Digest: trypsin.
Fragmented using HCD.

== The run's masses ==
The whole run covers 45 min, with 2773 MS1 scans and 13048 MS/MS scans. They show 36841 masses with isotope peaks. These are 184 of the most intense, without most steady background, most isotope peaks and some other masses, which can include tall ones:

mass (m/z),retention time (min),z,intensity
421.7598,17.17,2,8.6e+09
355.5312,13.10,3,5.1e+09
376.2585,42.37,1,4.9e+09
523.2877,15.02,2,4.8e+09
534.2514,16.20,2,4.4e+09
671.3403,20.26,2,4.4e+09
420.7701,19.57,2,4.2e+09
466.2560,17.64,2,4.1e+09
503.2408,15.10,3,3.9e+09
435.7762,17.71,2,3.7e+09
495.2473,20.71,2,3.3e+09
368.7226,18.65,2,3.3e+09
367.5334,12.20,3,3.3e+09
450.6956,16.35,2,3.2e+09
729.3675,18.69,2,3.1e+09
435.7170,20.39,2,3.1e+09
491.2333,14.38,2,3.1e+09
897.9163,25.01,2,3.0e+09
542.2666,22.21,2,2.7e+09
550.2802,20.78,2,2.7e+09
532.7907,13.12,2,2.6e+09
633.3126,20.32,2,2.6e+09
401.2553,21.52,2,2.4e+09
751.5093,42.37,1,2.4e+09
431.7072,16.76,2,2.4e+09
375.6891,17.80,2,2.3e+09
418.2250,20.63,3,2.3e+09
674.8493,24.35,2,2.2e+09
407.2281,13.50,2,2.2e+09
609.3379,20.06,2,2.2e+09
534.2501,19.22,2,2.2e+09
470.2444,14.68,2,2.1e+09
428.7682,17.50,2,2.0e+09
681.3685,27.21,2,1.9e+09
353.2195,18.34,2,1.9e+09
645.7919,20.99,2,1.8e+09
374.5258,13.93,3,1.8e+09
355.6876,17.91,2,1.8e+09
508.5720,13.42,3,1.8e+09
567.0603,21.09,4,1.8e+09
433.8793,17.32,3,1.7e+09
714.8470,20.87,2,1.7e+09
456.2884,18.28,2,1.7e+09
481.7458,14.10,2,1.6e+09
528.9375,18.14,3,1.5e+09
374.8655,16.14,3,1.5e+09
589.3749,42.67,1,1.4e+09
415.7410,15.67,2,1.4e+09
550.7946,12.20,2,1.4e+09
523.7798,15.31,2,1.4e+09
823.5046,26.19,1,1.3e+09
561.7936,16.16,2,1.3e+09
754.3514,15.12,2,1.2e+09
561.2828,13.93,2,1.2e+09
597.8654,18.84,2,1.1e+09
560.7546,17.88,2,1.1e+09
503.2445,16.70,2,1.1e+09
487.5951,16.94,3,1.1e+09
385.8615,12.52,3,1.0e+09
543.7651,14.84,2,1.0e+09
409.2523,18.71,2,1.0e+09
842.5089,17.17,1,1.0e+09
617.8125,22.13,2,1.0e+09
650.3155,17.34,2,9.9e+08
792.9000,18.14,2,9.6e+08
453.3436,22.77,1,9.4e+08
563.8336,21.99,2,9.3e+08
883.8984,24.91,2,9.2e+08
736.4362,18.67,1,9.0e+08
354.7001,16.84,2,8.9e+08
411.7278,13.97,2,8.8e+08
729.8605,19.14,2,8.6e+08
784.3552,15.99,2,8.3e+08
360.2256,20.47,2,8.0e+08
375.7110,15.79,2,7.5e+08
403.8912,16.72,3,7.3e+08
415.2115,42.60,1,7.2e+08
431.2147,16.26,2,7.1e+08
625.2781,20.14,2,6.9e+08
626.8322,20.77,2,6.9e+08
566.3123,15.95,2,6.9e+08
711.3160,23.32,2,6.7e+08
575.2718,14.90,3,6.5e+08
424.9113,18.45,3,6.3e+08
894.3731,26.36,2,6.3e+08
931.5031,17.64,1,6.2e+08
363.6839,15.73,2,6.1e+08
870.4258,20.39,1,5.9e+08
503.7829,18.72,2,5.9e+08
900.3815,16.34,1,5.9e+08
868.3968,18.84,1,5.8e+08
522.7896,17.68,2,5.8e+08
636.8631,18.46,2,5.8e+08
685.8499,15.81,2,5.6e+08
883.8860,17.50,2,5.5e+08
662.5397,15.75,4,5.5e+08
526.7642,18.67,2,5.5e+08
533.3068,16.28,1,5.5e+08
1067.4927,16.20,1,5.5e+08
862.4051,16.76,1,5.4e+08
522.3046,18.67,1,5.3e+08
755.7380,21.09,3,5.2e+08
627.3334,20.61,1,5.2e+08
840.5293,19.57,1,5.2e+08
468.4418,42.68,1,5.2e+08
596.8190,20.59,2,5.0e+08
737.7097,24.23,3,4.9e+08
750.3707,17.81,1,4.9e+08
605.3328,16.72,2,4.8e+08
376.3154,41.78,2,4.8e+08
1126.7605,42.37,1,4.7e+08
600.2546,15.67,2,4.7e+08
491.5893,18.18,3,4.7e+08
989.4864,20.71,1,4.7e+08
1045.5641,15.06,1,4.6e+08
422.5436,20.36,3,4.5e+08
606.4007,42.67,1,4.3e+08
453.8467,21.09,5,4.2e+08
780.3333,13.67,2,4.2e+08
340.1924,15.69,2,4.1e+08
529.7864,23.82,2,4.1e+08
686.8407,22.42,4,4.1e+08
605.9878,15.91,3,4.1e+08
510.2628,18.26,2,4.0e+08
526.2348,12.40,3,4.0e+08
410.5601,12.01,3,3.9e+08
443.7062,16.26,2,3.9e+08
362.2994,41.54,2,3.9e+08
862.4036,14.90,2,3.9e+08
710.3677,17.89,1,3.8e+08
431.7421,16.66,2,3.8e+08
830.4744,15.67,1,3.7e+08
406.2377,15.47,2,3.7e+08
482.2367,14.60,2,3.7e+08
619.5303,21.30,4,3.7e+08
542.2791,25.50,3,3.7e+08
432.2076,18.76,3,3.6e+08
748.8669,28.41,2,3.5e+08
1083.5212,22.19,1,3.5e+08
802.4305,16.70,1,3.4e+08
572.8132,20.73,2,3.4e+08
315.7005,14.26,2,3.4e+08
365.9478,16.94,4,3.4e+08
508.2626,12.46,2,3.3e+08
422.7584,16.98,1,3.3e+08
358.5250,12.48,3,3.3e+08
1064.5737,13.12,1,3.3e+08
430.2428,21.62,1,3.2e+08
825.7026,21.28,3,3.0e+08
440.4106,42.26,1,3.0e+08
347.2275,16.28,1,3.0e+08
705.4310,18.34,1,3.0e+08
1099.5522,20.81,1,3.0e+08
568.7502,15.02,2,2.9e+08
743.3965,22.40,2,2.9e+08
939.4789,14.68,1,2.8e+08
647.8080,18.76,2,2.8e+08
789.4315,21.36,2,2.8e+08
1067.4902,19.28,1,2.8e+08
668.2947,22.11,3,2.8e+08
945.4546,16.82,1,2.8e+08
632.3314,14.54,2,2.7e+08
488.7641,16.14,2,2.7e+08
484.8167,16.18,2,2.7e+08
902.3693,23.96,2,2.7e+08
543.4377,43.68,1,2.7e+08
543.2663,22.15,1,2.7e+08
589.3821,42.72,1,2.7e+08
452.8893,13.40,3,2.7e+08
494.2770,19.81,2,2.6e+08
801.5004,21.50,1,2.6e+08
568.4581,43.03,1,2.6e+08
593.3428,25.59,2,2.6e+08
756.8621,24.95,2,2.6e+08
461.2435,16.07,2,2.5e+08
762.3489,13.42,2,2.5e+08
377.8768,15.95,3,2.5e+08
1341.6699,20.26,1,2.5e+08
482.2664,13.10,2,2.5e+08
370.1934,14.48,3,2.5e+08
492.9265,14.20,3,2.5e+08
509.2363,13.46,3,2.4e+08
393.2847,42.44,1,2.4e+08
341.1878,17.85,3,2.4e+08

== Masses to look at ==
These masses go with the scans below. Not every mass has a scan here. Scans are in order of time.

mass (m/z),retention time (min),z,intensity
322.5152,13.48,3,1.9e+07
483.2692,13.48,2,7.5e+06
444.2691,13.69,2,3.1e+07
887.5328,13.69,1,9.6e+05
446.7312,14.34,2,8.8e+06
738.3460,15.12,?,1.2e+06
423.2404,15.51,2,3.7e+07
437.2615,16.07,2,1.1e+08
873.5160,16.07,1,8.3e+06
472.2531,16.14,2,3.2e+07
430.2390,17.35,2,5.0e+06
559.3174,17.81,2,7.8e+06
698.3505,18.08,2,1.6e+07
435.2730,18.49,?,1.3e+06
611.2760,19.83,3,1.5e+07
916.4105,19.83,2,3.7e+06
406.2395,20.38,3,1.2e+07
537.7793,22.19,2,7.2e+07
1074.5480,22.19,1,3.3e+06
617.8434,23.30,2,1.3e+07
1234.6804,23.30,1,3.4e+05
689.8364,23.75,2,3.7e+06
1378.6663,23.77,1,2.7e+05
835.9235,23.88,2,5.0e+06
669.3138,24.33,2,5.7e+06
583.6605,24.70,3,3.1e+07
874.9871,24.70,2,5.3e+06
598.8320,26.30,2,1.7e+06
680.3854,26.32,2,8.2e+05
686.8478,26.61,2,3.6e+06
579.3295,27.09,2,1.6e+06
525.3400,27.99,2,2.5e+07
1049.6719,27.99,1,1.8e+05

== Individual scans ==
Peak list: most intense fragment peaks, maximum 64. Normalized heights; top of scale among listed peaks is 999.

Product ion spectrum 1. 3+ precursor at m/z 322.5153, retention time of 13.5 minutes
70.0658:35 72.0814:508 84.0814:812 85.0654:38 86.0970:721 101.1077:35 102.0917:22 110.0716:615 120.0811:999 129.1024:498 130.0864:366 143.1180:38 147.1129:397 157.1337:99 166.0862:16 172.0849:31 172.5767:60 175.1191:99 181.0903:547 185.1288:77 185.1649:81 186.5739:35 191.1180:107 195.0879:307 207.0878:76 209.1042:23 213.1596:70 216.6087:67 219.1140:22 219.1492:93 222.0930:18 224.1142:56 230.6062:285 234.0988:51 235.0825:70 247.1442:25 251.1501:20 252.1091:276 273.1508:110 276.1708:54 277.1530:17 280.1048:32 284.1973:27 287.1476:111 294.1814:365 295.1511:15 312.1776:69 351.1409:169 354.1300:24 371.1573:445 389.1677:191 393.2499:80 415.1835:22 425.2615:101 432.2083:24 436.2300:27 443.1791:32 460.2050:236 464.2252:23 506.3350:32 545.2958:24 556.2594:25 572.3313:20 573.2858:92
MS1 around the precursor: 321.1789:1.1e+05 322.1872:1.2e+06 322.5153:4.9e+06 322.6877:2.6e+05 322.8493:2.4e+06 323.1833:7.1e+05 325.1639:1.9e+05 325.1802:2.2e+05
Sequences that fit:
* HNHALVFK (prob. 0.99)
Annotated peaks: 72.0814 is immonium V | 84.0814 is immonium K-NH3 | 86.0970 is immonium L/I | 101.1077 is immonium K | 110.0716 is immonium H | 120.0811 is immonium F | 129.1024 is y1-H2O | 130.0864 is y1-NH3 | 147.1129 is y1 | 157.1337 is AL-CO internal | 185.1288 is AL internal | 185.1649 is LV-CO internal | 186.5739 is b3-NH3^2 | 195.0879 is b3^2 | 209.1042 is HA internal | 213.1596 is LV internal | 219.1492 is VF-CO internal | 222.0930 is b4-NH3^2 | 224.1142 is a2 | 230.6062 is b4^2 | 234.0988 is b2-H2O | 235.0825 is b2-NH3 | 247.1442 is VF internal | 252.1091 is b2 | 276.1708 is y2-H2O | 277.1530 is y2-NH3 | 284.1973 is ALV internal | 287.1476 is b5^2 | 294.1814 is y2 | 371.1573 is b3-H2O | 389.1677 is b3 | 393.2499 is y3 | 432.2083 is a4 | 436.2300 is NHAL internal | 443.1791 is b4-NH3 | 460.2050 is b4 | 506.3350 is y4 | 545.2958 is a5 | 556.2594 is b5-NH3 | 573.2858 is b5

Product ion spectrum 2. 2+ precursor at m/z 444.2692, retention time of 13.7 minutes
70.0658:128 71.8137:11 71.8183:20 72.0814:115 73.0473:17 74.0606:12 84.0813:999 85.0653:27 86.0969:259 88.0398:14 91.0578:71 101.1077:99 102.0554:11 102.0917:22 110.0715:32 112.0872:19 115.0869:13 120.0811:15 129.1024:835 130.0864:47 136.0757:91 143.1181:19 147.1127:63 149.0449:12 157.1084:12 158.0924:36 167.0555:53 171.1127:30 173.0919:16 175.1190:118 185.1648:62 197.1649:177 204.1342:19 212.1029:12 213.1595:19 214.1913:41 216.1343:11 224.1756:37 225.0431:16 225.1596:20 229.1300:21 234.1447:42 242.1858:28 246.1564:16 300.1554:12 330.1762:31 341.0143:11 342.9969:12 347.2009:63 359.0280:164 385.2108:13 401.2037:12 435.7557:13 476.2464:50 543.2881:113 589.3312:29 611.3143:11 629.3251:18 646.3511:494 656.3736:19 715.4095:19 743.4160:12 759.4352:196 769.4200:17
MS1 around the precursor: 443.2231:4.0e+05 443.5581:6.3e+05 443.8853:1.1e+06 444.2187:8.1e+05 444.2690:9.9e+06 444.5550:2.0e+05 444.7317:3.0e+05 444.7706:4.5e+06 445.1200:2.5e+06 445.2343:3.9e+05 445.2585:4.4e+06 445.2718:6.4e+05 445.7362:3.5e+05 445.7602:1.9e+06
Sequences that fit:
* KIGLETAR (prob. 0.99)
Annotated peaks: 74.0606 is immonium T | 84.0813 is immonium K-NH3 | 86.0969 is immonium L/I | 101.1077 is a1 | 102.0554 is immonium E | 112.0872 is immonium R-NH3 | 157.1084 is y1-H2O | 158.0924 is y1-NH3 | 175.1190 is y1 | 214.1913 is a2 | 224.1756 is b2-H2O | 225.1596 is b2-NH3 | 229.1300 is y2-NH3 | 242.1858 is b2 | 246.1564 is y2 | 300.1554 is GLE internal | 330.1762 is y3-NH3 | 347.2009 is y3 | 401.2037 is GLET internal | 435.7557 is p-NH3^2 | 476.2464 is y4 | 589.3312 is y5 | 629.3251 is y6-NH3 | 646.3511 is y6 | 759.4352 is y7

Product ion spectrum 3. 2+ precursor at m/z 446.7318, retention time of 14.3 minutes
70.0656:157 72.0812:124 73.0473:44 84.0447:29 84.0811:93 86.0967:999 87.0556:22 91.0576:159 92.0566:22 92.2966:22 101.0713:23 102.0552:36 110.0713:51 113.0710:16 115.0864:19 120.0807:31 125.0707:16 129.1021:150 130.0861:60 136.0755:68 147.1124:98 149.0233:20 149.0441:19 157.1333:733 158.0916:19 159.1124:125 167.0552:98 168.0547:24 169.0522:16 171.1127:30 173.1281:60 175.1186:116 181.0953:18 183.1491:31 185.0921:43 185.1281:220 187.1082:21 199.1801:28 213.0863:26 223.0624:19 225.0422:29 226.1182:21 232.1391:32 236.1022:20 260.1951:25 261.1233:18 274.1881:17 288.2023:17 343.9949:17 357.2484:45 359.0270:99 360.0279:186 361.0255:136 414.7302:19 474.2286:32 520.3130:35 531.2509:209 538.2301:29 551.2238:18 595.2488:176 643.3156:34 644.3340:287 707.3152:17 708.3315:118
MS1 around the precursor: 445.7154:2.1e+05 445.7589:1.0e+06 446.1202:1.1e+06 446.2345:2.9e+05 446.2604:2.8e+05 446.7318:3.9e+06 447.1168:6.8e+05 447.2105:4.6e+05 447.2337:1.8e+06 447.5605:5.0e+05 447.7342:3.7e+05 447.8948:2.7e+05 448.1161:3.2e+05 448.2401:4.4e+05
Sequences that fit:
* AILGSM[Oxidation]ER (prob. 0.95)
Annotated peaks: 84.0447 is immonium E-H2O | 86.0967 is immonium L/I | 102.0552 is immonium E | 157.1333 is a2 | 158.0916 is y1-NH3 | 171.1127 is LG internal | 175.1186 is y1 | 185.1281 is b2 | 414.7302 is p-CH4SO^2 | 474.2286 is y4-CH4SO | 531.2509 is y5-CH4SO | 538.2301 is y4 | 595.2488 is y5 | 644.3340 is y6-CH4SO | 708.3315 is y6

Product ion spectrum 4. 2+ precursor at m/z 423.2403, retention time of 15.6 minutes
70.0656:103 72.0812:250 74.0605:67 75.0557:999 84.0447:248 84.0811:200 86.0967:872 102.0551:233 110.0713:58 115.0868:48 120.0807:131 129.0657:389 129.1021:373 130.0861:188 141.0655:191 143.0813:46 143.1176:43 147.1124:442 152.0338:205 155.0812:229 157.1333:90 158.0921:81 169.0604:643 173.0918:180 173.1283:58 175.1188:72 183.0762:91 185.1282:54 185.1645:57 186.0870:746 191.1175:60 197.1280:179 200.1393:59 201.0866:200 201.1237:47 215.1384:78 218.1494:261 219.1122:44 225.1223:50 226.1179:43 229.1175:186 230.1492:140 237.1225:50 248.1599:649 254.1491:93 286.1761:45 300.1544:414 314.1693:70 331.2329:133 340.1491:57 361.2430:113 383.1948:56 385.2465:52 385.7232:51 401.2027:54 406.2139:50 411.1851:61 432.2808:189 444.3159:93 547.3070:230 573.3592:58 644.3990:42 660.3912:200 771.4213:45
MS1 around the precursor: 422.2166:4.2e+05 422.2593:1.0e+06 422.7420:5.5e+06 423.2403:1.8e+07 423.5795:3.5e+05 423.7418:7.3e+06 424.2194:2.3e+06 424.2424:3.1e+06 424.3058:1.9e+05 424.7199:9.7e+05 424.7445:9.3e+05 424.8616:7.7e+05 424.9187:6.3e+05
Sequences that fit:
* GQLDAITK (prob. 0.50)
* GQLDALTK (prob. 0.50)
The I/L forms fit the peaks equally well.
Annotated peaks (best match): 74.0605 is immonium T | 84.0447 is immonium Q-NH3 | 84.0811 is immonium K-NH3 | 86.0967 is immonium L/I | 129.1021 is y1-H2O | 130.0861 is y1-NH3 | 147.1124 is y1 | 158.0921 is a2 | 169.0604 is b2-NH3 | 186.0870 is b2 | 230.1492 is y2-H2O | 248.1599 is y2 | 286.1761 is AIT internal | 300.1544 is LDA internal | 361.2430 is y3 | 385.7232 is y7-H2O^2 | 401.2027 is DAIT internal | 432.2808 is y4 | 547.3070 is y5 | 660.3912 is y6 | 771.4213 is y7-NH3
Probable co-eluting peptide: EAAEILAK (2+, m/z 422.74): 201.0866 is b2 | 218.1494 is y2 | 331.2329 is y3 | 444.3159 is y4 | 573.3592 is y5 | 644.3990 is y6

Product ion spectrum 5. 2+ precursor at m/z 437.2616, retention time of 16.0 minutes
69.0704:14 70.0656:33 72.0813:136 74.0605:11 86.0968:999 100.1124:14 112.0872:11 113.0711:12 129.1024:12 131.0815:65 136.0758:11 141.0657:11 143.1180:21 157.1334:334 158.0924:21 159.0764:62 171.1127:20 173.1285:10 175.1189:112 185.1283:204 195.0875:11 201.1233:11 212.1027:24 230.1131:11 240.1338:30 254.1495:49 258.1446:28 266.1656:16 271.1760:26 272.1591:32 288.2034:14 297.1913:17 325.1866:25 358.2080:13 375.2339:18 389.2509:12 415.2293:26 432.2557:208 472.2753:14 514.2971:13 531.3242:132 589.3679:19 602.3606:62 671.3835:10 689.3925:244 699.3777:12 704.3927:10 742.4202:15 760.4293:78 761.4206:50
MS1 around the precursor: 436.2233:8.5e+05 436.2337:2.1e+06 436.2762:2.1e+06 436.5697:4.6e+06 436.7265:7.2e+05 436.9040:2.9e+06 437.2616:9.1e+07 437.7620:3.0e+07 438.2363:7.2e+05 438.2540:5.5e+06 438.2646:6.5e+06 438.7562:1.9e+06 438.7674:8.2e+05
Sequences that fit:
* LASAVGSLR (prob. 0.99)
Annotated peaks: 72.0813 is immonium V | 86.0968 is immonium L/I | 112.0872 is immonium R-NH3 | 131.0815 is AS-CO internal | 141.0657 is AS-H2O internal | 143.1180 is AV-CO internal | 157.1334 is a2 | 158.0924 is y1-NH3 | 159.0764 is AS internal | 171.1127 is AV internal | 173.1285 is SL-CO internal | 175.1189 is y1 | 185.1283 is b2 | 201.1233 is SL internal | 212.1027 is ASA-H2O internal | 230.1131 is ASA internal | 240.1338 is SAV-H2O internal | 254.1495 is b3-H2O | 258.1446 is SAV internal | 266.1656 is y5^2 | 271.1760 is y2-NH3 | 272.1591 is b3 | 288.2034 is y2 | 325.1866 is b4-H2O | 358.2080 is y3-NH3 | 375.2339 is y3 | 415.2293 is y4-NH3 | 432.2557 is y4 | 514.2971 is y5-NH3 | 531.3242 is y5 | 602.3606 is y6 | 671.3835 is y7-H2O | 689.3925 is y7 | 742.4202 is y8-H2O | 760.4293 is y8

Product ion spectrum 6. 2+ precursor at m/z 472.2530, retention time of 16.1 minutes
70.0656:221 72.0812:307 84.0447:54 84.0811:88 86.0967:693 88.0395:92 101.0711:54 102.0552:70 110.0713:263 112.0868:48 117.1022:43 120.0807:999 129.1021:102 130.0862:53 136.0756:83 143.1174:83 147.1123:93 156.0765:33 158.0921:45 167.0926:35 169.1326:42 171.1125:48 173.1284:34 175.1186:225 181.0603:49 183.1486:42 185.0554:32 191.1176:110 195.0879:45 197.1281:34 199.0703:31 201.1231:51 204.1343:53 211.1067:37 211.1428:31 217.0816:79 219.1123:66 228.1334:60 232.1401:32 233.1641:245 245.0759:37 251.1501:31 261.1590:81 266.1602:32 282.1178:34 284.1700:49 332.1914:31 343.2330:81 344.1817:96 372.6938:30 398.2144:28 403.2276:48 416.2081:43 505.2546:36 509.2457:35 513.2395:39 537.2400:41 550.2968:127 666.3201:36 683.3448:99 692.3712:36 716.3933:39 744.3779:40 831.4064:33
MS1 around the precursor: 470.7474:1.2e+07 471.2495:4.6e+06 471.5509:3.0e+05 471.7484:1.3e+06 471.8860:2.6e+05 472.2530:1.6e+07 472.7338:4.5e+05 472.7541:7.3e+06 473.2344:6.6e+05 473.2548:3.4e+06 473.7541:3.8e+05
Sequences that fit:
* FLAVDNHK (prob. 0.90)
Annotated peaks: 72.0812 is immonium V | 84.0811 is immonium K-NH3 | 86.0967 is immonium L/I | 88.0395 is immonium D | 110.0713 is immonium H | 120.0807 is immonium F | 129.1021 is y1-H2O | 130.0862 is y1-NH3 | 143.1174 is AV-CO internal | 147.1123 is y1 | 171.1125 is AV internal | 233.1641 is a2 | 261.1590 is b2 | 266.1602 is y2-H2O | 284.1700 is y2 | 398.2144 is y3 | 513.2395 is y4 | 666.3201 is y6-NH3 | 683.3448 is y6

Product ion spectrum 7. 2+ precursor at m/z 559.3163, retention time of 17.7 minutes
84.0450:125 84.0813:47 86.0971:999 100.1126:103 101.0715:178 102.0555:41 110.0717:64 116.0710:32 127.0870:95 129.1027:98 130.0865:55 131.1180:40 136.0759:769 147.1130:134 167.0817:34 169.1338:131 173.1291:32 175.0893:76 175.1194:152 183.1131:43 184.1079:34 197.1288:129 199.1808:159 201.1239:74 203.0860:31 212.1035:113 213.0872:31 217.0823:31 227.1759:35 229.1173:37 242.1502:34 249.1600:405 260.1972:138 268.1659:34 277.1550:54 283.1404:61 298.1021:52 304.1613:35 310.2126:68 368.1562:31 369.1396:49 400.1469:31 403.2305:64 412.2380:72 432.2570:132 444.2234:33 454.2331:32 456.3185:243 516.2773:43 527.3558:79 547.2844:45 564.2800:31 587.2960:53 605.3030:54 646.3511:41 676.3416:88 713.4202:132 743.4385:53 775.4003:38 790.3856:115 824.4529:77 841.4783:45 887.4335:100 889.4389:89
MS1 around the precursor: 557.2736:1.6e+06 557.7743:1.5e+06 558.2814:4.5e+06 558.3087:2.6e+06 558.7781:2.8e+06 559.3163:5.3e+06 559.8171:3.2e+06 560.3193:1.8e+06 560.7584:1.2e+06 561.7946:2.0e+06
Sequences that fit:
* YLQGEAPVIK (prob. 0.99)
Annotated peaks: 84.0450 is immonium E-H2O | 84.0813 is immonium K-NH3 | 86.0971 is immonium L/I | 101.0715 is immonium Q | 102.0555 is immonium E | 129.1027 is y1-H2O | 130.0865 is y1-NH3 | 136.0759 is immonium Y | 147.1130 is y1 | 169.1338 is PV-CO internal | 197.1288 is PV internal | 242.1502 is LQ internal | 249.1600 is a2 | 260.1972 is y2 | 268.1659 is APV internal | 277.1550 is b2 | 310.2126 is PVI internal | 412.2380 is y8-H2O^2 | 444.2234 is b4-H2O | 456.3185 is y4 | 527.3558 is y5 | 713.4202 is y7 | 824.4529 is y8-NH3 | 841.4783 is y8

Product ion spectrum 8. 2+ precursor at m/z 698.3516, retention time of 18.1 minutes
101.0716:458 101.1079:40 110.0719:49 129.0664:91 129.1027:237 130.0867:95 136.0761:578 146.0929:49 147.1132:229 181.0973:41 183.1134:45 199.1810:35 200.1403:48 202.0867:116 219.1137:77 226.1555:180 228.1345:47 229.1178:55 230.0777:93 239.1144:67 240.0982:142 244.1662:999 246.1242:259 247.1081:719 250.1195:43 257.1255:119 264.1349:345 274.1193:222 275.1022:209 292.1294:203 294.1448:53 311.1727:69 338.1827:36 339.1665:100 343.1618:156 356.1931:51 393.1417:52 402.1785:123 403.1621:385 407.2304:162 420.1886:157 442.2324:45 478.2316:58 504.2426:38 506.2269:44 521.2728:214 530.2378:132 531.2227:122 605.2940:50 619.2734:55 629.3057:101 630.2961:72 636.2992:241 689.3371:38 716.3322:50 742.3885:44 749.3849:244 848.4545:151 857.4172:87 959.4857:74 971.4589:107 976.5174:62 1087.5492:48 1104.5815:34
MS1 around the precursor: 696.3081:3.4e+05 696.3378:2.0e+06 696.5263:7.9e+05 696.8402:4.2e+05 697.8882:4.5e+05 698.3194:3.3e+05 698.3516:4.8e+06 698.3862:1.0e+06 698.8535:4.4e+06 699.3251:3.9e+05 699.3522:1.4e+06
Sequences that fit:
* QYQQVIDNYPK (prob. 0.99)
Annotated peaks: 101.0716 is a1 | 101.1079 is immonium K | 129.1027 is y1-H2O | 130.0867 is y1-NH3 | 136.0761 is immonium Y | 147.1132 is y1 | 200.1403 is QV-CO internal | 226.1555 is y2-H2O | 228.1345 is QV internal | 229.1178 is ID internal | 230.0777 is DN internal | 244.1662 is y2 | 257.1255 is QQ internal | 264.1349 is a2 | 274.1193 is b2-H2O | 275.1022 is b2-NH3 | 292.1294 is b2 | 343.1618 is IDN internal | 356.1931 is QQV internal | 393.1417 is DNY internal | 402.1785 is b3-H2O | 403.1621 is b3-NH3 | 407.2304 is y3 | 420.1886 is b3 | 442.2324 is VIDN internal | 504.2426 is y4-NH3 | 506.2269 is IDNY internal | 521.2728 is y4 | 530.2378 is b4-H2O | 531.2227 is b4-NH3 | 619.2734 is y5-NH3 | 629.3057 is b5-H2O | 630.2961 is b5-NH3 | 636.2992 is y5 | 742.3885 is b6-H2O | 749.3849 is y6 | 848.4545 is y7 | 857.4172 is b7-H2O | 959.4857 is y8-NH3 | 971.4589 is b8-H2O | 976.5174 is y8 | 1087.5492 is y9-NH3 | 1104.5815 is y9

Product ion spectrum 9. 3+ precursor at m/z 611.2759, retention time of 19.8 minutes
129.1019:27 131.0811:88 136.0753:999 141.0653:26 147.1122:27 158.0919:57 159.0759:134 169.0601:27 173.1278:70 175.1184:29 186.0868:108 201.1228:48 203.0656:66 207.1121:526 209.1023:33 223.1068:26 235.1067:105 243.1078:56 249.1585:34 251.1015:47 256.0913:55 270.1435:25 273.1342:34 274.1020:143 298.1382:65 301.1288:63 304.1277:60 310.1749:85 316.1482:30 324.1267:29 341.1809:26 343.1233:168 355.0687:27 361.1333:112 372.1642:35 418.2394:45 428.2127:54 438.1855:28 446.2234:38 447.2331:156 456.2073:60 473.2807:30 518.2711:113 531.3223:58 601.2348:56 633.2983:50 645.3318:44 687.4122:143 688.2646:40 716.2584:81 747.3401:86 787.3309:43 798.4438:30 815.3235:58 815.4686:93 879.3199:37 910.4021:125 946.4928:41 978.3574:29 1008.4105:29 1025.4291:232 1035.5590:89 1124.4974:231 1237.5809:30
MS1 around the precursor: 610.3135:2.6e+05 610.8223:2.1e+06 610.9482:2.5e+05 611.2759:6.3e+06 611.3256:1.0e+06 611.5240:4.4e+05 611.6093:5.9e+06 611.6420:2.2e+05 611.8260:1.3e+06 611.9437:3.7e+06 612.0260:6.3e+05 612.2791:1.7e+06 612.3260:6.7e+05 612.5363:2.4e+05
Sequences that fit:
* AYSADSIVDYNDAHYK (prob. 0.99)
Annotated peaks: 129.1019 is y1-H2O | 131.0811 is SA-CO internal | 136.0753 is immonium Y | 141.0653 is SA-H2O internal | 147.1122 is y1 | 159.0759 is SA internal | 173.1278 is SI-CO internal | 201.1228 is SI internal | 203.0656 is DS internal | 207.1121 is a2 | 209.1023 is AH internal | 223.1068 is YS-CO internal | 235.1067 is b2 | 251.1015 is YS internal | 256.0913 is SAD-H2O internal | 273.1342 is HY-CO internal | 274.1020 is SAD internal | 298.1382 is DSI-H2O internal | 301.1288 is HY internal | 304.1277 is b3-H2O | 310.1749 is y2 | 316.1482 is DSI internal | 324.1267 is DAH internal | 361.1333 is SADS internal | 372.1642 is AHY internal | 447.2331 is y3 | 518.2711 is y4 | 633.2983 is y5 | 747.3401 is y6 | 910.4021 is y7 | 1008.4105 is y8-NH3 | 1025.4291 is y8 | 1124.4974 is y9 | 1237.5809 is y10

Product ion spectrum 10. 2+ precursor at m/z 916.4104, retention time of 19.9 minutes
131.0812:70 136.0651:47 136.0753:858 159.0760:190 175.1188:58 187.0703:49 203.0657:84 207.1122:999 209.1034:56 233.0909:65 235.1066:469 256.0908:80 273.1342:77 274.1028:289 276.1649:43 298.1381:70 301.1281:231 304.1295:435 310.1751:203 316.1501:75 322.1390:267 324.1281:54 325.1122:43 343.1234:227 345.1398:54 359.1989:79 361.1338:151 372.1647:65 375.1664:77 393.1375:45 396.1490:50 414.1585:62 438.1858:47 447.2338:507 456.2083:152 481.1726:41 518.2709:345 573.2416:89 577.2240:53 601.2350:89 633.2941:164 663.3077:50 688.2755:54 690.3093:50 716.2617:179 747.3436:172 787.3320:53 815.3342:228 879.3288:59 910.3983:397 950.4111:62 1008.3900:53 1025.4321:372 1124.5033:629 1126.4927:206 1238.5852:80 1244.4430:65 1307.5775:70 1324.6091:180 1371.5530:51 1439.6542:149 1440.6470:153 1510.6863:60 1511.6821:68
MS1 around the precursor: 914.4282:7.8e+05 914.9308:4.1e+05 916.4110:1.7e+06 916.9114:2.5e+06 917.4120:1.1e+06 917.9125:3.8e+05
Same neutral mass as scan 9, at another charge and at about the same time. Shared peaks include that scan's y2, y3, y4, y5, y6, y7, y8 and y9.
Sequences that fit:
* AYSADSIVDYNDAHYK (prob. 0.99)
Annotated peaks: 131.0812 is SA-CO internal | 136.0753 is immonium Y | 159.0760 is SA internal | 187.0703 is AD internal | 203.0657 is DS internal | 207.1122 is a2 | 209.1034 is AH internal | 235.1066 is b2 | 256.0908 is SAD-H2O internal | 273.1342 is HY-CO internal | 274.1028 is SAD internal | 298.1381 is DSI-H2O internal | 301.1281 is HY internal | 304.1295 is b3-H2O | 310.1751 is y2 | 316.1501 is DSI internal | 322.1390 is b3 | 324.1281 is DAH internal | 361.1338 is SADS internal | 372.1647 is AHY internal | 375.1664 is b4-H2O | 393.1375 is DYN internal | 447.2338 is y3 | 518.2709 is y4 | 577.2240 is b6-H2O | 633.2941 is y5 | 690.3093 is b7-H2O | 747.3436 is y6 | 910.3983 is y7 | 1008.3900 is y8-NH3 | 1025.4321 is y8 | 1124.5033 is y9 | 1307.5775 is y11-NH3 | 1324.6091 is y11 | 1439.6542 is y12 | 1440.6470 is y12 iso1 | 1510.6863 is y13 | 1511.6821 is y13 iso1

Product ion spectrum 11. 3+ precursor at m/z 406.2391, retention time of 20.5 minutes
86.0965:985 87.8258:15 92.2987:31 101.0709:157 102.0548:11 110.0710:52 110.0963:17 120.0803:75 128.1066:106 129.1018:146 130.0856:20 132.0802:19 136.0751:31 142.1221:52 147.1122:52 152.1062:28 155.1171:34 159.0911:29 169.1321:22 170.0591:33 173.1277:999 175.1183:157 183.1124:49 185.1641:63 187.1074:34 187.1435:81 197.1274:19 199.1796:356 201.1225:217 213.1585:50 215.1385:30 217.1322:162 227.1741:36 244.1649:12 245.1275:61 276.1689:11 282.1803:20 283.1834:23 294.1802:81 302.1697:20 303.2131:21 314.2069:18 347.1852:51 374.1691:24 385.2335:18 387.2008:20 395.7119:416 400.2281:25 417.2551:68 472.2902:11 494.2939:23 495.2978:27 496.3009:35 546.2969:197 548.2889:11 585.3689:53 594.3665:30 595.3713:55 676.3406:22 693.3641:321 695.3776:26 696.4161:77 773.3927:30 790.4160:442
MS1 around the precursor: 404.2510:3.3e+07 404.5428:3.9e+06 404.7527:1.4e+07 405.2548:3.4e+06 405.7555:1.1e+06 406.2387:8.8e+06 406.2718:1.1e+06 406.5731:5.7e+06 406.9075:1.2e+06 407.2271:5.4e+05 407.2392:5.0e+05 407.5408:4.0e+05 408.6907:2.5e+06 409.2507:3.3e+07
Sequences that fit:
* TVLIPFENKR (prob. 0.99)
Annotated peaks: 86.0965 is immonium L/I | 102.0548 is immonium E | 120.0803 is immonium F | 173.1277 is a2 | 175.1183 is y1 | 183.1124 is b2-H2O | 185.1641 is VL-CO internal | 199.1796 is LI-CO internal | 201.1225 is b2 | 213.1585 is VL internal | 217.1322 is PF-CO internal | 227.1741 is LI internal | 245.1275 is PF internal | 303.2131 is y2 | 314.2069 is b3 | 347.1852 is y5^2 | 374.1691 is PFE internal | 387.2008 is y6-NH3^2 | 395.7119 is y6^2 | 400.2281 is y3-NH3 | 417.2551 is y3 | 546.2969 is y4 | 676.3406 is y5-NH3 | 693.3641 is y5 | 773.3927 is y6-NH3 | 790.4160 is y6

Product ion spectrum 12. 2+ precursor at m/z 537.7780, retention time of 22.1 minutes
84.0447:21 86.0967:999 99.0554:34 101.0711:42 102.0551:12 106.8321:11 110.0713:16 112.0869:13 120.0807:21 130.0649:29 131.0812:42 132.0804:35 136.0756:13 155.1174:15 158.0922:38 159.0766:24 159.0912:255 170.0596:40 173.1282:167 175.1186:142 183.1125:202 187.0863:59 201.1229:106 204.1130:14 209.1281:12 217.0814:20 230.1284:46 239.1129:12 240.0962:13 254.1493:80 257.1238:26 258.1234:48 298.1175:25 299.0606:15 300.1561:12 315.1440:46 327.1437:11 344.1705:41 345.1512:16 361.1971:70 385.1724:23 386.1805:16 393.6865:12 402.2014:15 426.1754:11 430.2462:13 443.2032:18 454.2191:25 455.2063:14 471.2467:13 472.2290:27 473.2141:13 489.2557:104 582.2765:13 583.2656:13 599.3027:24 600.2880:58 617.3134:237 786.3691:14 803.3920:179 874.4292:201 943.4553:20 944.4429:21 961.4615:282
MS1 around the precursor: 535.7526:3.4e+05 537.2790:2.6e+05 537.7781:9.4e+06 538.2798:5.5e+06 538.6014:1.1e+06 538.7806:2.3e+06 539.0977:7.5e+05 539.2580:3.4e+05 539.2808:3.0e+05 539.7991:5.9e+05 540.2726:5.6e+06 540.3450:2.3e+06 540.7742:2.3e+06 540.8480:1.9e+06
Sequences that fit:
* ISAWQQWR (prob. 0.99)
Annotated peaks: 84.0447 is immonium Q-NH3 | 86.0967 is immonium L/I | 101.0711 is immonium Q | 112.0869 is immonium R-NH3 | 131.0812 is SA-CO internal | 158.0922 is y1-NH3 | 159.0766 is SA internal | 159.0912 is immonium W | 173.1282 is a2 | 175.1186 is y1 | 183.1125 is b2-H2O | 201.1229 is b2 | 230.1284 is AW-CO internal | 254.1493 is b3-H2O | 257.1238 is QQ internal | 258.1234 is AW internal | 315.1440 is WQ internal | 344.1705 is y2-NH3 | 361.1971 is y2 | 386.1805 is AWQ internal | 393.6865 is y5-NH3^2 | 402.2014 is y5^2 | 443.2032 is WQQ internal | 471.2467 is y3-H2O | 472.2290 is y3-NH3 | 473.2141 is SAWQ internal | 489.2557 is y3 | 599.3027 is y4-H2O | 600.2880 is y4-NH3 | 617.3134 is y4 | 786.3691 is y5-NH3 | 803.3920 is y5 | 874.4292 is y6 | 943.4553 is y7-H2O | 944.4429 is y7-NH3 | 961.4615 is y7

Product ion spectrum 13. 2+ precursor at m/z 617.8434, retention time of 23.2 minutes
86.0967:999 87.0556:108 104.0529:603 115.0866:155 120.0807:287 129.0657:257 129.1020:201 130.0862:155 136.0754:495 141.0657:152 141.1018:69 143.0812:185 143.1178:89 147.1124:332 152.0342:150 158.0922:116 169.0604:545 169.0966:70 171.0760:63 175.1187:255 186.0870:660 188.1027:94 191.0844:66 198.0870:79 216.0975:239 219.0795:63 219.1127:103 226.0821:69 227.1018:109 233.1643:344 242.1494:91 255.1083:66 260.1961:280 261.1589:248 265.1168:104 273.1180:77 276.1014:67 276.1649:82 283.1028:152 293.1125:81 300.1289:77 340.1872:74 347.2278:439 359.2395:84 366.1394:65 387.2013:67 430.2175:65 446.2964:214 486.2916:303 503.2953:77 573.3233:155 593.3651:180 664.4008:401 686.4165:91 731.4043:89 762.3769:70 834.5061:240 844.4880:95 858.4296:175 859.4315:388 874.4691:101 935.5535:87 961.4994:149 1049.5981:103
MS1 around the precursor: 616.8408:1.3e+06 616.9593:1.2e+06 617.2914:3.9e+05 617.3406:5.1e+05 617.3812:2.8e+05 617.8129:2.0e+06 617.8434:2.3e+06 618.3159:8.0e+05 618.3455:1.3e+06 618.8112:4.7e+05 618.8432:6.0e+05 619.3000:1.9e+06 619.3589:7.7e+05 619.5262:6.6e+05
Sequences that fit:
* GQNTGIAFVSLK (prob. 0.99)
Annotated peaks: 86.0967 is immonium L/I | 87.0556 is immonium N | 120.0807 is immonium F | 129.1020 is y1-H2O | 130.0862 is y1-NH3 | 147.1124 is y1 | 158.0922 is a2 | 169.0604 is b2-NH3 | 186.0870 is b2 | 188.1027 is NT-CO internal | 198.0870 is NT-H2O internal | 216.0975 is NT internal | 219.1127 is AF internal | 242.1494 is GIA internal | 255.1083 is NTG-H2O internal | 260.1961 is y2 | 273.1180 is NTG internal | 283.1028 is b3-NH3 | 300.1289 is b3 | 347.2278 is y3 | 446.2964 is y4 | 593.3651 is y5 | 664.4008 is y6 | 834.5061 is y8 | 935.5535 is y9 | 1049.5981 is y10
Probable co-eluting peptide: AAMSGMLSPELK (2+, m/z 617.81): 143.0812 is b2 | 486.2916 is y4 | 573.3233 is y5 | 874.4691 is y8 | 961.4994 is y9

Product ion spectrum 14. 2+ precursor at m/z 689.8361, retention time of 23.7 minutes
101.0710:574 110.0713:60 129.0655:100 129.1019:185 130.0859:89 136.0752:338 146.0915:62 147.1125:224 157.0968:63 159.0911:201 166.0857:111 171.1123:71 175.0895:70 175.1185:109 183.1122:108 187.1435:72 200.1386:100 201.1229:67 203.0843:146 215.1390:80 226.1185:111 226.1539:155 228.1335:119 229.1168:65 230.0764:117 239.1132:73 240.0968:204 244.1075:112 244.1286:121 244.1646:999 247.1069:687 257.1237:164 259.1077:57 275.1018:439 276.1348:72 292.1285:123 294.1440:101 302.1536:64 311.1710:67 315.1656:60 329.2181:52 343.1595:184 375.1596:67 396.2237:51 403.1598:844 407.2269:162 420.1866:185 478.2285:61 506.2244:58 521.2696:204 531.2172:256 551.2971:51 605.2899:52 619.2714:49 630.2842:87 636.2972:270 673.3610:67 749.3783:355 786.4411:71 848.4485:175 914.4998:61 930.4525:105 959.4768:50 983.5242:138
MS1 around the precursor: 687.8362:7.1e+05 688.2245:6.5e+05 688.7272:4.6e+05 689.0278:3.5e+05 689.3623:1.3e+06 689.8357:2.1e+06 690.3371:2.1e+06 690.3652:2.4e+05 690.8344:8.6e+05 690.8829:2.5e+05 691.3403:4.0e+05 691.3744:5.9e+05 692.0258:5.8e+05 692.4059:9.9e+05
Against scan 8, this peptide measures about 17.03 Da lighter. Shared peaks include scan 8's y1, y2, y3, y4, y5, y6 and y7. Moved by the same mass: that scan's b2 to 275.1018, b3 to 403.1598.
Sequences that fit:
* [Gln->pyro-Glu]-QYQQVIDNYPK (prob. 0.99)
Annotated peaks: 101.0710 is immonium Q | 129.1019 is y1-H2O | 130.0859 is y1-NH3 | 136.0752 is immonium Y | 147.1125 is y1 | 200.1386 is QV-CO internal | 201.1229 is ID-CO internal | 226.1539 is y2-H2O | 228.1335 is QV internal | 229.1168 is ID internal | 230.0764 is DN internal | 244.1646 is y2 | 247.1069 is a2 | 257.1237 is QQ internal | 275.1018 is b2 | 292.1285 is YQ internal | 343.1595 is IDN internal | 403.1598 is b3 | 407.2269 is y3 | 420.1866 is YQQ internal | 506.2244 is IDNY internal | 521.2696 is y4 | 531.2172 is b4 | 619.2714 is y5-NH3 | 630.2842 is b5 | 636.2972 is y5 | 749.3783 is y6 | 848.4485 is y7 | 959.4768 is y8-NH3

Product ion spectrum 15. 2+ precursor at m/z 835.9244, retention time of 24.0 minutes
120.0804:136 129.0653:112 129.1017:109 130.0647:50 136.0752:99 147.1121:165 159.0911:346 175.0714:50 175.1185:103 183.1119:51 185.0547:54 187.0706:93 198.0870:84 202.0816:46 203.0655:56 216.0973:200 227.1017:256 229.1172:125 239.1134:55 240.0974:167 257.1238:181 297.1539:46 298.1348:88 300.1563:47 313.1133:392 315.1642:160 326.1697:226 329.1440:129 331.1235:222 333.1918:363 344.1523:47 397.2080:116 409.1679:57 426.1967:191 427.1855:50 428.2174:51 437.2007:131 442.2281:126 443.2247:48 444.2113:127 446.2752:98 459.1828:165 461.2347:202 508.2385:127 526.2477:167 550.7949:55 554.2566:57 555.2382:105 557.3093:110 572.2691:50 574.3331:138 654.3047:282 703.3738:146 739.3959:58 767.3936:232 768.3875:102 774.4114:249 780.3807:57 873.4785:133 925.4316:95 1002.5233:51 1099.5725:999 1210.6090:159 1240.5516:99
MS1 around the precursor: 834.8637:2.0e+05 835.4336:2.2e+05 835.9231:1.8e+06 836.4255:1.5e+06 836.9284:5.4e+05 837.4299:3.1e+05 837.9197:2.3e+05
Sequences that fit:
* LN[Deamidated]SQQPEVAEQLWK (prob. 0.95)
Annotated peaks: 129.1017 is y1-H2O | 147.1121 is y1 | 159.0911 is immonium W | 175.0714 is N[Deamidated]S-CO internal | 185.0547 is N[Deamidated]S-H2O internal | 198.0870 is SQ-H2O internal | 203.0655 is N[Deamidated]S internal | 216.0973 is SQ internal | 227.1017 is PE internal | 229.1172 is b2 | 257.1238 is QQ internal | 298.1348 is b3-H2O | 300.1563 is EVA internal | 313.1133 is N[Deamidated]SQ-H2O internal | 326.1697 is PEV internal | 329.1440 is AEQ internal | 331.1235 is N[Deamidated]SQ internal | 333.1918 is y2 | 344.1523 is SQQ internal | 397.2080 is PEVA internal | 426.1967 is b4-H2O | 427.1855 is b4-NH3 | 442.2281 is AEQL internal | 444.2113 is b4 | 446.2752 is y3 | 459.1828 is N[Deamidated]SQQ internal | 526.2477 is PEVAE internal | 554.2566 is b5-H2O | 555.2382 is b5-NH3 | 557.3093 is y4-NH3 | 572.2691 is b5 | 574.3331 is y4 | 654.3047 is PEVAEQ internal | 703.3738 is y5 | 774.4114 is y6 | 873.4785 is y7 | 1002.5233 is y8 | 1099.5725 is y9 | 1210.6090 is y10-NH3

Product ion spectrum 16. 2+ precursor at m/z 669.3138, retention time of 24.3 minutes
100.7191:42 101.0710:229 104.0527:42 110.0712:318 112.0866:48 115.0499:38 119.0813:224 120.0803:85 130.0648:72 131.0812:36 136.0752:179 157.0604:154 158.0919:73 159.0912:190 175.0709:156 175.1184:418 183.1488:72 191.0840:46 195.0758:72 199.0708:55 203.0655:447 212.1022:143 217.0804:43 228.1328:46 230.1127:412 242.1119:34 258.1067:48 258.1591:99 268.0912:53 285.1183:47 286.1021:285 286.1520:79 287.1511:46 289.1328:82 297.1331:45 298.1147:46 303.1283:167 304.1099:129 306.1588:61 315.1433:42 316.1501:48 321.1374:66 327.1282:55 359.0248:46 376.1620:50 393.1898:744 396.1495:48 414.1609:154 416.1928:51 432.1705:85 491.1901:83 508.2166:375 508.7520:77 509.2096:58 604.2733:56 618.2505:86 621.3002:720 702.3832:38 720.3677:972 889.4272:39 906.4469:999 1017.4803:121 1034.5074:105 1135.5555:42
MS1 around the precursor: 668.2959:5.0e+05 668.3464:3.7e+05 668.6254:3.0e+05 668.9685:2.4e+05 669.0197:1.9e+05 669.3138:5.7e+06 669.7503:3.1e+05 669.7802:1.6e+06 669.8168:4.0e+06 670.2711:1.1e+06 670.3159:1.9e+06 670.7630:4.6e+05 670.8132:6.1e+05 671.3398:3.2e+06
Sequences that fit:
* SDTQWVIDSMR (prob. 0.99)
Annotated peaks: 101.0710 is immonium Q | 104.0527 is immonium M | 112.0866 is immonium R-NH3 | 158.0919 is y1-NH3 | 159.0912 is immonium W | 175.0709 is a2 | 175.1184 is y1 | 199.0708 is DT-H2O internal | 203.0655 is b2 | 212.1022 is TQ-H2O internal | 217.0804 is DT internal | 230.1127 is TQ internal | 258.1591 is WV-CO internal | 286.1021 is b3-H2O | 286.1520 is WV internal | 287.1511 is QW-CO internal | 289.1328 is y2-NH3 | 304.1099 is b3 | 306.1588 is y2 | 315.1433 is QW internal | 316.1501 is IDS internal | 376.1620 is y3-NH3 | 393.1898 is y3 | 414.1609 is b4-H2O | 416.1928 is TQW internal | 432.1705 is b4 | 491.1901 is y4-NH3 | 508.2166 is y4 | 508.7520 is y8-H2O^2 | 604.2733 is y5-NH3 | 618.2505 is b5 | 621.3002 is y5 | 720.3677 is y6 | 889.4272 is y7-NH3 | 906.4469 is y7 | 1017.4803 is y8-NH3 | 1034.5074 is y8 | 1135.5555 is y9

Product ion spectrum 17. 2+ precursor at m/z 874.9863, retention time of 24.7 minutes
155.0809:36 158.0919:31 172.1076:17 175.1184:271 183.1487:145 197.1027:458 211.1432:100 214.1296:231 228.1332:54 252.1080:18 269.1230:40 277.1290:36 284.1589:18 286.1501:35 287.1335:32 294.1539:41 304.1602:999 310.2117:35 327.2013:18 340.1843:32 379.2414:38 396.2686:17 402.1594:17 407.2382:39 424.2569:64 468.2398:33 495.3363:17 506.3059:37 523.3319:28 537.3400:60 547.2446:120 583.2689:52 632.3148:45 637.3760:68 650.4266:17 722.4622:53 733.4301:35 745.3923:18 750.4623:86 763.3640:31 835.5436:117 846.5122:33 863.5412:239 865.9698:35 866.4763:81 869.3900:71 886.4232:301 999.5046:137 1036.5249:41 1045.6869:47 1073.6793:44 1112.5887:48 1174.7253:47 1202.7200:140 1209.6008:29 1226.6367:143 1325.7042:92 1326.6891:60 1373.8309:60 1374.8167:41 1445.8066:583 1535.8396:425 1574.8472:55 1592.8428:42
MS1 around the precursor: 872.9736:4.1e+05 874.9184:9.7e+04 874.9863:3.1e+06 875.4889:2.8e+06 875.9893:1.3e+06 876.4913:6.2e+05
Sequences that fit:
* GRPIVNLLPLEQDER (prob. 0.99)
Annotated peaks: 158.0919 is y1-NH3 | 175.1184 is y1 | 183.1487 is PI-CO internal | 197.1027 is b2-NH3 | 211.1432 is PI internal | 214.1296 is b2 | 228.1332 is NL internal | 286.1501 is y2-H2O | 287.1335 is y2-NH3 | 294.1539 is b3-NH3 | 304.1602 is y2 | 310.2117 is PIV internal | 327.2013 is IVN internal | 340.1843 is PLE internal | 402.1594 is y3-NH3 | 407.2382 is b4-NH3 | 424.2569 is PIVN internal | 468.2398 is PLEQ internal | 495.3363 is a5 | 506.3059 is b5-NH3 | 523.3319 is b5 | 537.3400 is b10^2 | 547.2446 is y4 | 583.2689 is PLEQD internal | 637.3760 is b6 | 722.4622 is a7 | 733.4301 is b7-NH3 | 750.4623 is b7 | 835.5436 is a8 | 846.5122 is b8-NH3 | 863.5412 is b8 | 865.9698 is p-H2O^2 | 866.4763 is p-NH3^2 | 869.3900 is y7-NH3 | 886.4232 is y7 | 999.5046 is y8 | 1045.6869 is a10 | 1073.6793 is b10 | 1112.5887 is y9 | 1174.7253 is a11 | 1202.7200 is b11 | 1209.6008 is y10-NH3 | 1226.6367 is y10 | 1325.7042 is y11 | 1445.8066 is b13 | 1535.8396 is y13 | 1574.8472 is b14

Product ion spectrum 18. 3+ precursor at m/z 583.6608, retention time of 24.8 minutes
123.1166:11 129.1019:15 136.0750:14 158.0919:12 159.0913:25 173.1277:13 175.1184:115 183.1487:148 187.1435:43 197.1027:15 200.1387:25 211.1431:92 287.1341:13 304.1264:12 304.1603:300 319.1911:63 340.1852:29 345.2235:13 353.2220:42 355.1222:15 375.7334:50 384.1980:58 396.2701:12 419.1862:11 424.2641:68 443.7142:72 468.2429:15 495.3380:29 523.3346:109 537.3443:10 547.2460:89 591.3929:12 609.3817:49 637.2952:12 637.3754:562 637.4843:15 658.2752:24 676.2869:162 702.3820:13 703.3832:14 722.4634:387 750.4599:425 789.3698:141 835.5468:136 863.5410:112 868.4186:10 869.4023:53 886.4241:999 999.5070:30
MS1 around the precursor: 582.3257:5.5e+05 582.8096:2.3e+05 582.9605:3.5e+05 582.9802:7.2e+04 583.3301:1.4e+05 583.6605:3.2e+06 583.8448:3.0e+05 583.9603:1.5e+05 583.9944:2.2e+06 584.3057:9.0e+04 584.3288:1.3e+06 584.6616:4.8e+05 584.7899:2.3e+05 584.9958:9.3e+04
The same neutral mass as scan 17, at another charge and at about the same time. Recurring here: that scan's b7, b8, b10^2, y1, y2, y4, y7 and y8.
Sequences that fit:
* GRPIVNLLPLEQDER (prob. 0.99)
Annotated peaks: 158.0919 is y1-NH3 | 175.1184 is y1 | 183.1487 is PI-CO internal | 197.1027 is b2-NH3 | 211.1431 is PI internal | 287.1341 is y2-NH3 | 304.1603 is y2 | 319.1911 is b6^2 | 340.1852 is PLE internal | 375.7334 is b7^2 | 396.2701 is a4 | 419.1862 is y3 | 424.2641 is b4 | 443.7142 is y7^2 | 468.2429 is PLEQ internal | 495.3380 is a5 | 523.3346 is b5 | 537.3443 is b10^2 | 547.2460 is y4 | 609.3817 is a6 | 637.3754 is b6 | 658.2752 is y5-H2O | 676.2869 is y5 | 722.4634 is a7 | 750.4599 is b7 | 789.3698 is y6 | 835.5468 is a8 | 863.5410 is b8 | 868.4186 is y7-H2O | 869.4023 is y7-NH3 | 886.4241 is y7 | 999.5070 is y8

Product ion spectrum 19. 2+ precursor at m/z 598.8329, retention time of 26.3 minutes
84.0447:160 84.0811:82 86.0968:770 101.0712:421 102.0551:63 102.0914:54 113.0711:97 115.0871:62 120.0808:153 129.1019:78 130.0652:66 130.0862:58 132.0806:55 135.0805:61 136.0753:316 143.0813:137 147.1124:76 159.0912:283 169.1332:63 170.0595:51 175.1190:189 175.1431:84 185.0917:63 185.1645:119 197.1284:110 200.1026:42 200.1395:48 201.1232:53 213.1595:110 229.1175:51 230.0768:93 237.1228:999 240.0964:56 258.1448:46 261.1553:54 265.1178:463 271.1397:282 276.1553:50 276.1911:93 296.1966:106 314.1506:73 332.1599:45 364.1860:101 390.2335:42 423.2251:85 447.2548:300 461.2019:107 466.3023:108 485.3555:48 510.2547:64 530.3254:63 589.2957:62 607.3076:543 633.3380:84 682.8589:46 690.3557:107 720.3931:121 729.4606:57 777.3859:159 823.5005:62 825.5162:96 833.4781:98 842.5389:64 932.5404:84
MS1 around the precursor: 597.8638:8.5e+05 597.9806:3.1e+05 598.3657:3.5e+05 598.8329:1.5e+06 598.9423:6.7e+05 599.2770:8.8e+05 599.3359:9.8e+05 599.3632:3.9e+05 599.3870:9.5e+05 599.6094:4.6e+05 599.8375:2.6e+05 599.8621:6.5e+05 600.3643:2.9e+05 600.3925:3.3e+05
Sequences that fit:
* TYVLLPSFEK (prob. 0.99)
Annotated peaks: 84.0447 is immonium E-H2O | 84.0811 is immonium K-NH3 | 86.0968 is immonium L/I | 102.0551 is immonium E | 120.0808 is immonium F | 129.1019 is y1-H2O | 130.0862 is y1-NH3 | 136.0753 is immonium Y | 147.1124 is y1 | 185.0917 is PS internal | 185.1645 is VL-CO internal | 213.1595 is VL internal | 237.1228 is a2 | 258.1448 is y2-H2O | 265.1178 is b2 | 276.1553 is y2 | 314.1506 is PSF-H2O internal | 332.1599 is PSF internal | 364.1860 is b3 | 423.2251 is y3 | 461.2019 is PSFE internal | 510.2547 is y4 | 589.2957 is y5-H2O | 607.3076 is y5 | 720.3931 is y6 | 833.4781 is y7 | 932.5404 is y8

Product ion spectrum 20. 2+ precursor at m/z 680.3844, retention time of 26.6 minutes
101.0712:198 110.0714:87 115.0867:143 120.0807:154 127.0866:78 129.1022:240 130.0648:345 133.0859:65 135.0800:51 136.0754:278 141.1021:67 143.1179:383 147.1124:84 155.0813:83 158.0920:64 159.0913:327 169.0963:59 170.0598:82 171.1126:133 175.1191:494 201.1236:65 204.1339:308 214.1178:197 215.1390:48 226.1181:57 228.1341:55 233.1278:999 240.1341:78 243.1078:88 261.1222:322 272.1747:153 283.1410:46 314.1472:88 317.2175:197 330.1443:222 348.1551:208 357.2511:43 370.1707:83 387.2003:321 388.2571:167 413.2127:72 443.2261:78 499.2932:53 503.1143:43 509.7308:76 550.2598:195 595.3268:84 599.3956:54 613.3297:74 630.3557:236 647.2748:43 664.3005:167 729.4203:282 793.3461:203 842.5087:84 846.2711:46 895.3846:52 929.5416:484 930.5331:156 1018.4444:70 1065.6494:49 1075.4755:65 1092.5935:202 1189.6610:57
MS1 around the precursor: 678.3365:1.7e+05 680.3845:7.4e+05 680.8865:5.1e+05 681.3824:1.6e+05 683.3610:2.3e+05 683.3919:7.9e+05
Sequences that fit:
* GLPYSIVNQALGK (prob. 0.99)
Annotated peaks: 101.0712 is immonium Q | 129.1022 is y1-H2O | 136.0754 is immonium Y | 143.1179 is a2 | 147.1124 is y1 | 171.1126 is b2 | 204.1339 is y2 | 314.1472 is NQA internal | 317.2175 is y3 | 330.1443 is PYS-H2O internal | 348.1551 is PYS internal | 388.2571 is y4 | 413.2127 is b4-H2O | 595.3268 is y11^2 | 613.3297 is b6-H2O | 630.3557 is y6 | 729.4203 is y7 | 842.5087 is y8 | 929.5416 is y9 | 1092.5935 is y10 | 1189.6610 is y11

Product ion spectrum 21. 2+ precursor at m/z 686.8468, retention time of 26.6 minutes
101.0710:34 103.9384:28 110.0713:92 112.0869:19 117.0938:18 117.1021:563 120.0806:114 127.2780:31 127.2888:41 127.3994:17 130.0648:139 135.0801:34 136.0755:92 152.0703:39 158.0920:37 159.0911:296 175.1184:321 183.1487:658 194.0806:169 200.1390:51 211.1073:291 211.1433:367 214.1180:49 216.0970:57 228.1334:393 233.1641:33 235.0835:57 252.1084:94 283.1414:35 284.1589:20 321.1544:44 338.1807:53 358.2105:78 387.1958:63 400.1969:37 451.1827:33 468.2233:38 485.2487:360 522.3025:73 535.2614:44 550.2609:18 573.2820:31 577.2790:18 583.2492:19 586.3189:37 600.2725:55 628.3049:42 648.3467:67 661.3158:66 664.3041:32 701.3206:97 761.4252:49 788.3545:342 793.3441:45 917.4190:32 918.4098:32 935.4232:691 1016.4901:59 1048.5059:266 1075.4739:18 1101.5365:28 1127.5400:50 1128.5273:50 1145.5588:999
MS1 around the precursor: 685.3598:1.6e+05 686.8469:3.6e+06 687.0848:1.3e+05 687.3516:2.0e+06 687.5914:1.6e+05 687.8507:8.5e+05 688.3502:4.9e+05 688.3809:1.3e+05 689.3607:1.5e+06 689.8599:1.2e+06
Sequences that fit:
* VQPLFSTDFYR (prob. 0.99)
Annotated peaks: 101.0710 is immonium Q | 112.0869 is immonium R-NH3 | 120.0806 is immonium F | 136.0755 is immonium Y | 158.0920 is y1-NH3 | 175.1184 is y1 | 183.1487 is PL-CO internal | 200.1390 is a2 | 211.1073 is b2-NH3 | 211.1433 is PL internal | 228.1334 is b2 | 321.1544 is y2-NH3 | 338.1807 is y2 | 358.2105 is PLF internal | 451.1827 is FSTD internal | 485.2487 is y3 | 573.2820 is y9^2 | 583.2492 is y4-NH3 | 600.2725 is y4 | 628.3049 is y10-H2O^2 | 661.3158 is PLFSTD internal | 701.3206 is y5 | 788.3545 is y6 | 917.4190 is y7-H2O | 935.4232 is y7 | 1048.5059 is y8 | 1127.5400 is y9-H2O | 1128.5273 is y9-NH3 | 1145.5588 is y9

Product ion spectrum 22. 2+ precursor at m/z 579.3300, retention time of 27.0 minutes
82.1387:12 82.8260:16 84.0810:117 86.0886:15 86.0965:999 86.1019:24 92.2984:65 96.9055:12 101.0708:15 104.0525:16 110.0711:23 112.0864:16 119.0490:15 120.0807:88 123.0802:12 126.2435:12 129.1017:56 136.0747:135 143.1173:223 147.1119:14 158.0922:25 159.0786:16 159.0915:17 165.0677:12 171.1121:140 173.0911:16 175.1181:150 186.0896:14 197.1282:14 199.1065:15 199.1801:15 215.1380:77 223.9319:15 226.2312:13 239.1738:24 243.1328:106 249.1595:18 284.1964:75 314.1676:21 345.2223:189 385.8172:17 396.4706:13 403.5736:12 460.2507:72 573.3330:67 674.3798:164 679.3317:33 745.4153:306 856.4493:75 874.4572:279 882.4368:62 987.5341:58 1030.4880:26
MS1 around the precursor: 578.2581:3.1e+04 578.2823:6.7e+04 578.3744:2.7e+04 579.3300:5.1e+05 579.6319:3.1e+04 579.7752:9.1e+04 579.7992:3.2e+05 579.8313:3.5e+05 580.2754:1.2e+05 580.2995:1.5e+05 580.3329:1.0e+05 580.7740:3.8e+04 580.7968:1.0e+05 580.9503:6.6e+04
Sequences that fit:
* GLIEATLDAVR (prob. 0.99)
Annotated peaks: 86.0965 is immonium L/I | 112.0864 is immonium R-NH3 | 143.1173 is a2 | 158.0922 is y1-NH3 | 171.1121 is b2 | 173.0911 is AT internal | 175.1181 is y1 | 197.1282 is TL-H2O internal | 215.1380 is TL internal | 243.1328 is IE internal | 284.1964 is b3 | 314.1676 is IEA internal | 345.2223 is y3 | 460.2507 is y4 | 573.3330 is y5 | 674.3798 is y6 | 745.4153 is y7 | 856.4493 is y8-H2O | 874.4572 is y8 | 987.5341 is y9

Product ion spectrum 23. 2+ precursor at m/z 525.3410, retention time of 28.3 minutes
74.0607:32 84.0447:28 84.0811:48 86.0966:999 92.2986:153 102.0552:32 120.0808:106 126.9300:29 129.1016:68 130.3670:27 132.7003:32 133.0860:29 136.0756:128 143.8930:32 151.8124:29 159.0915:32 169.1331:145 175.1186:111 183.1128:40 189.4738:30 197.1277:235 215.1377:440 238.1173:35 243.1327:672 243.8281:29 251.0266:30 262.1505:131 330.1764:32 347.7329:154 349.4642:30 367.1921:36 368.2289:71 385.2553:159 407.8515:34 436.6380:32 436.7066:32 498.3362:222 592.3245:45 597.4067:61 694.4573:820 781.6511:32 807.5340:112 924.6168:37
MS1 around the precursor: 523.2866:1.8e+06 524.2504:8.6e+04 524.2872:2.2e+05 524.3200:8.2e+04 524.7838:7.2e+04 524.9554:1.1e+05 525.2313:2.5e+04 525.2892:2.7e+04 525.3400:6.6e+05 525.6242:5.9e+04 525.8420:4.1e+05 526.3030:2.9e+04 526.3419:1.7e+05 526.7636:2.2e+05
Sequences that fit:
* IEIPVLPLR (prob. 0.99)
Annotated peaks: 84.0447 is immonium E-H2O | 86.0966 is immonium L/I | 102.0552 is immonium E | 169.1331 is PV-CO internal | 175.1186 is y1 | 197.1277 is PV internal | 215.1377 is a2 | 243.1327 is b2 | 347.7329 is y6^2 | 368.2289 is y3-NH3 | 385.2553 is y3 | 498.3362 is y4 | 597.4067 is y5 | 694.4573 is y6 | 807.5340 is y7

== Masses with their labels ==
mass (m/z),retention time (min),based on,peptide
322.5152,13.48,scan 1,HNHALVFK
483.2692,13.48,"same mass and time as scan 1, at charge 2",HNHALVFK
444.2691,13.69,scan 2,KIGLETAR
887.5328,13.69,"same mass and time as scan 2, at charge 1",KIGLETAR
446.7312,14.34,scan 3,AILGSM[Oxidation]ER
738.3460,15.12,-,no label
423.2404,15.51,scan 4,GQLDAITK (I or L uncertain)
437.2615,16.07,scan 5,LASAVGSLR
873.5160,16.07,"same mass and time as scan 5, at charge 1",LASAVGSLR
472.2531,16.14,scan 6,FLAVDNHK
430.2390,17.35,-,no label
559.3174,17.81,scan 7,YLQGEAPVIK
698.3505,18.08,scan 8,QYQQVIDNYPK
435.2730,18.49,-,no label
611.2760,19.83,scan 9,AYSADSIVDYNDAHYK
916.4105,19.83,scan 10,AYSADSIVDYNDAHYK
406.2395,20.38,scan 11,TVLIPFENKR
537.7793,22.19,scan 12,ISAWQQWR
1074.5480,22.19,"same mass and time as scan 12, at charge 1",ISAWQQWR
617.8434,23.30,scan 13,GQNTGIAFVSLK
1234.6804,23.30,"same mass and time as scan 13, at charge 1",GQNTGIAFVSLK
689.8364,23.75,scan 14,[Gln->pyro-Glu]-QYQQVIDNYPK
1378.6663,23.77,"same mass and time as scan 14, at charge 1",[Gln->pyro-Glu]-QYQQVIDNYPK
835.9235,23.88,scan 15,LN[Deamidated]SQQPEVAEQLWK
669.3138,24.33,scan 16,SDTQWVIDSMR
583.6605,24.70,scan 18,GRPIVNLLPLEQDER
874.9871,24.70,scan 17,GRPIVNLLPLEQDER
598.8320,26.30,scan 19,TYVLLPSFEK
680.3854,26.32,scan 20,GLPYSIVNQALGK
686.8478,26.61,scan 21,VQPLFSTDFYR
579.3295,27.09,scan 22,GLIEATLDAVR
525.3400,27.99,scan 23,IEIPVLPLR
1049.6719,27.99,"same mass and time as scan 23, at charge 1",IEIPVLPLR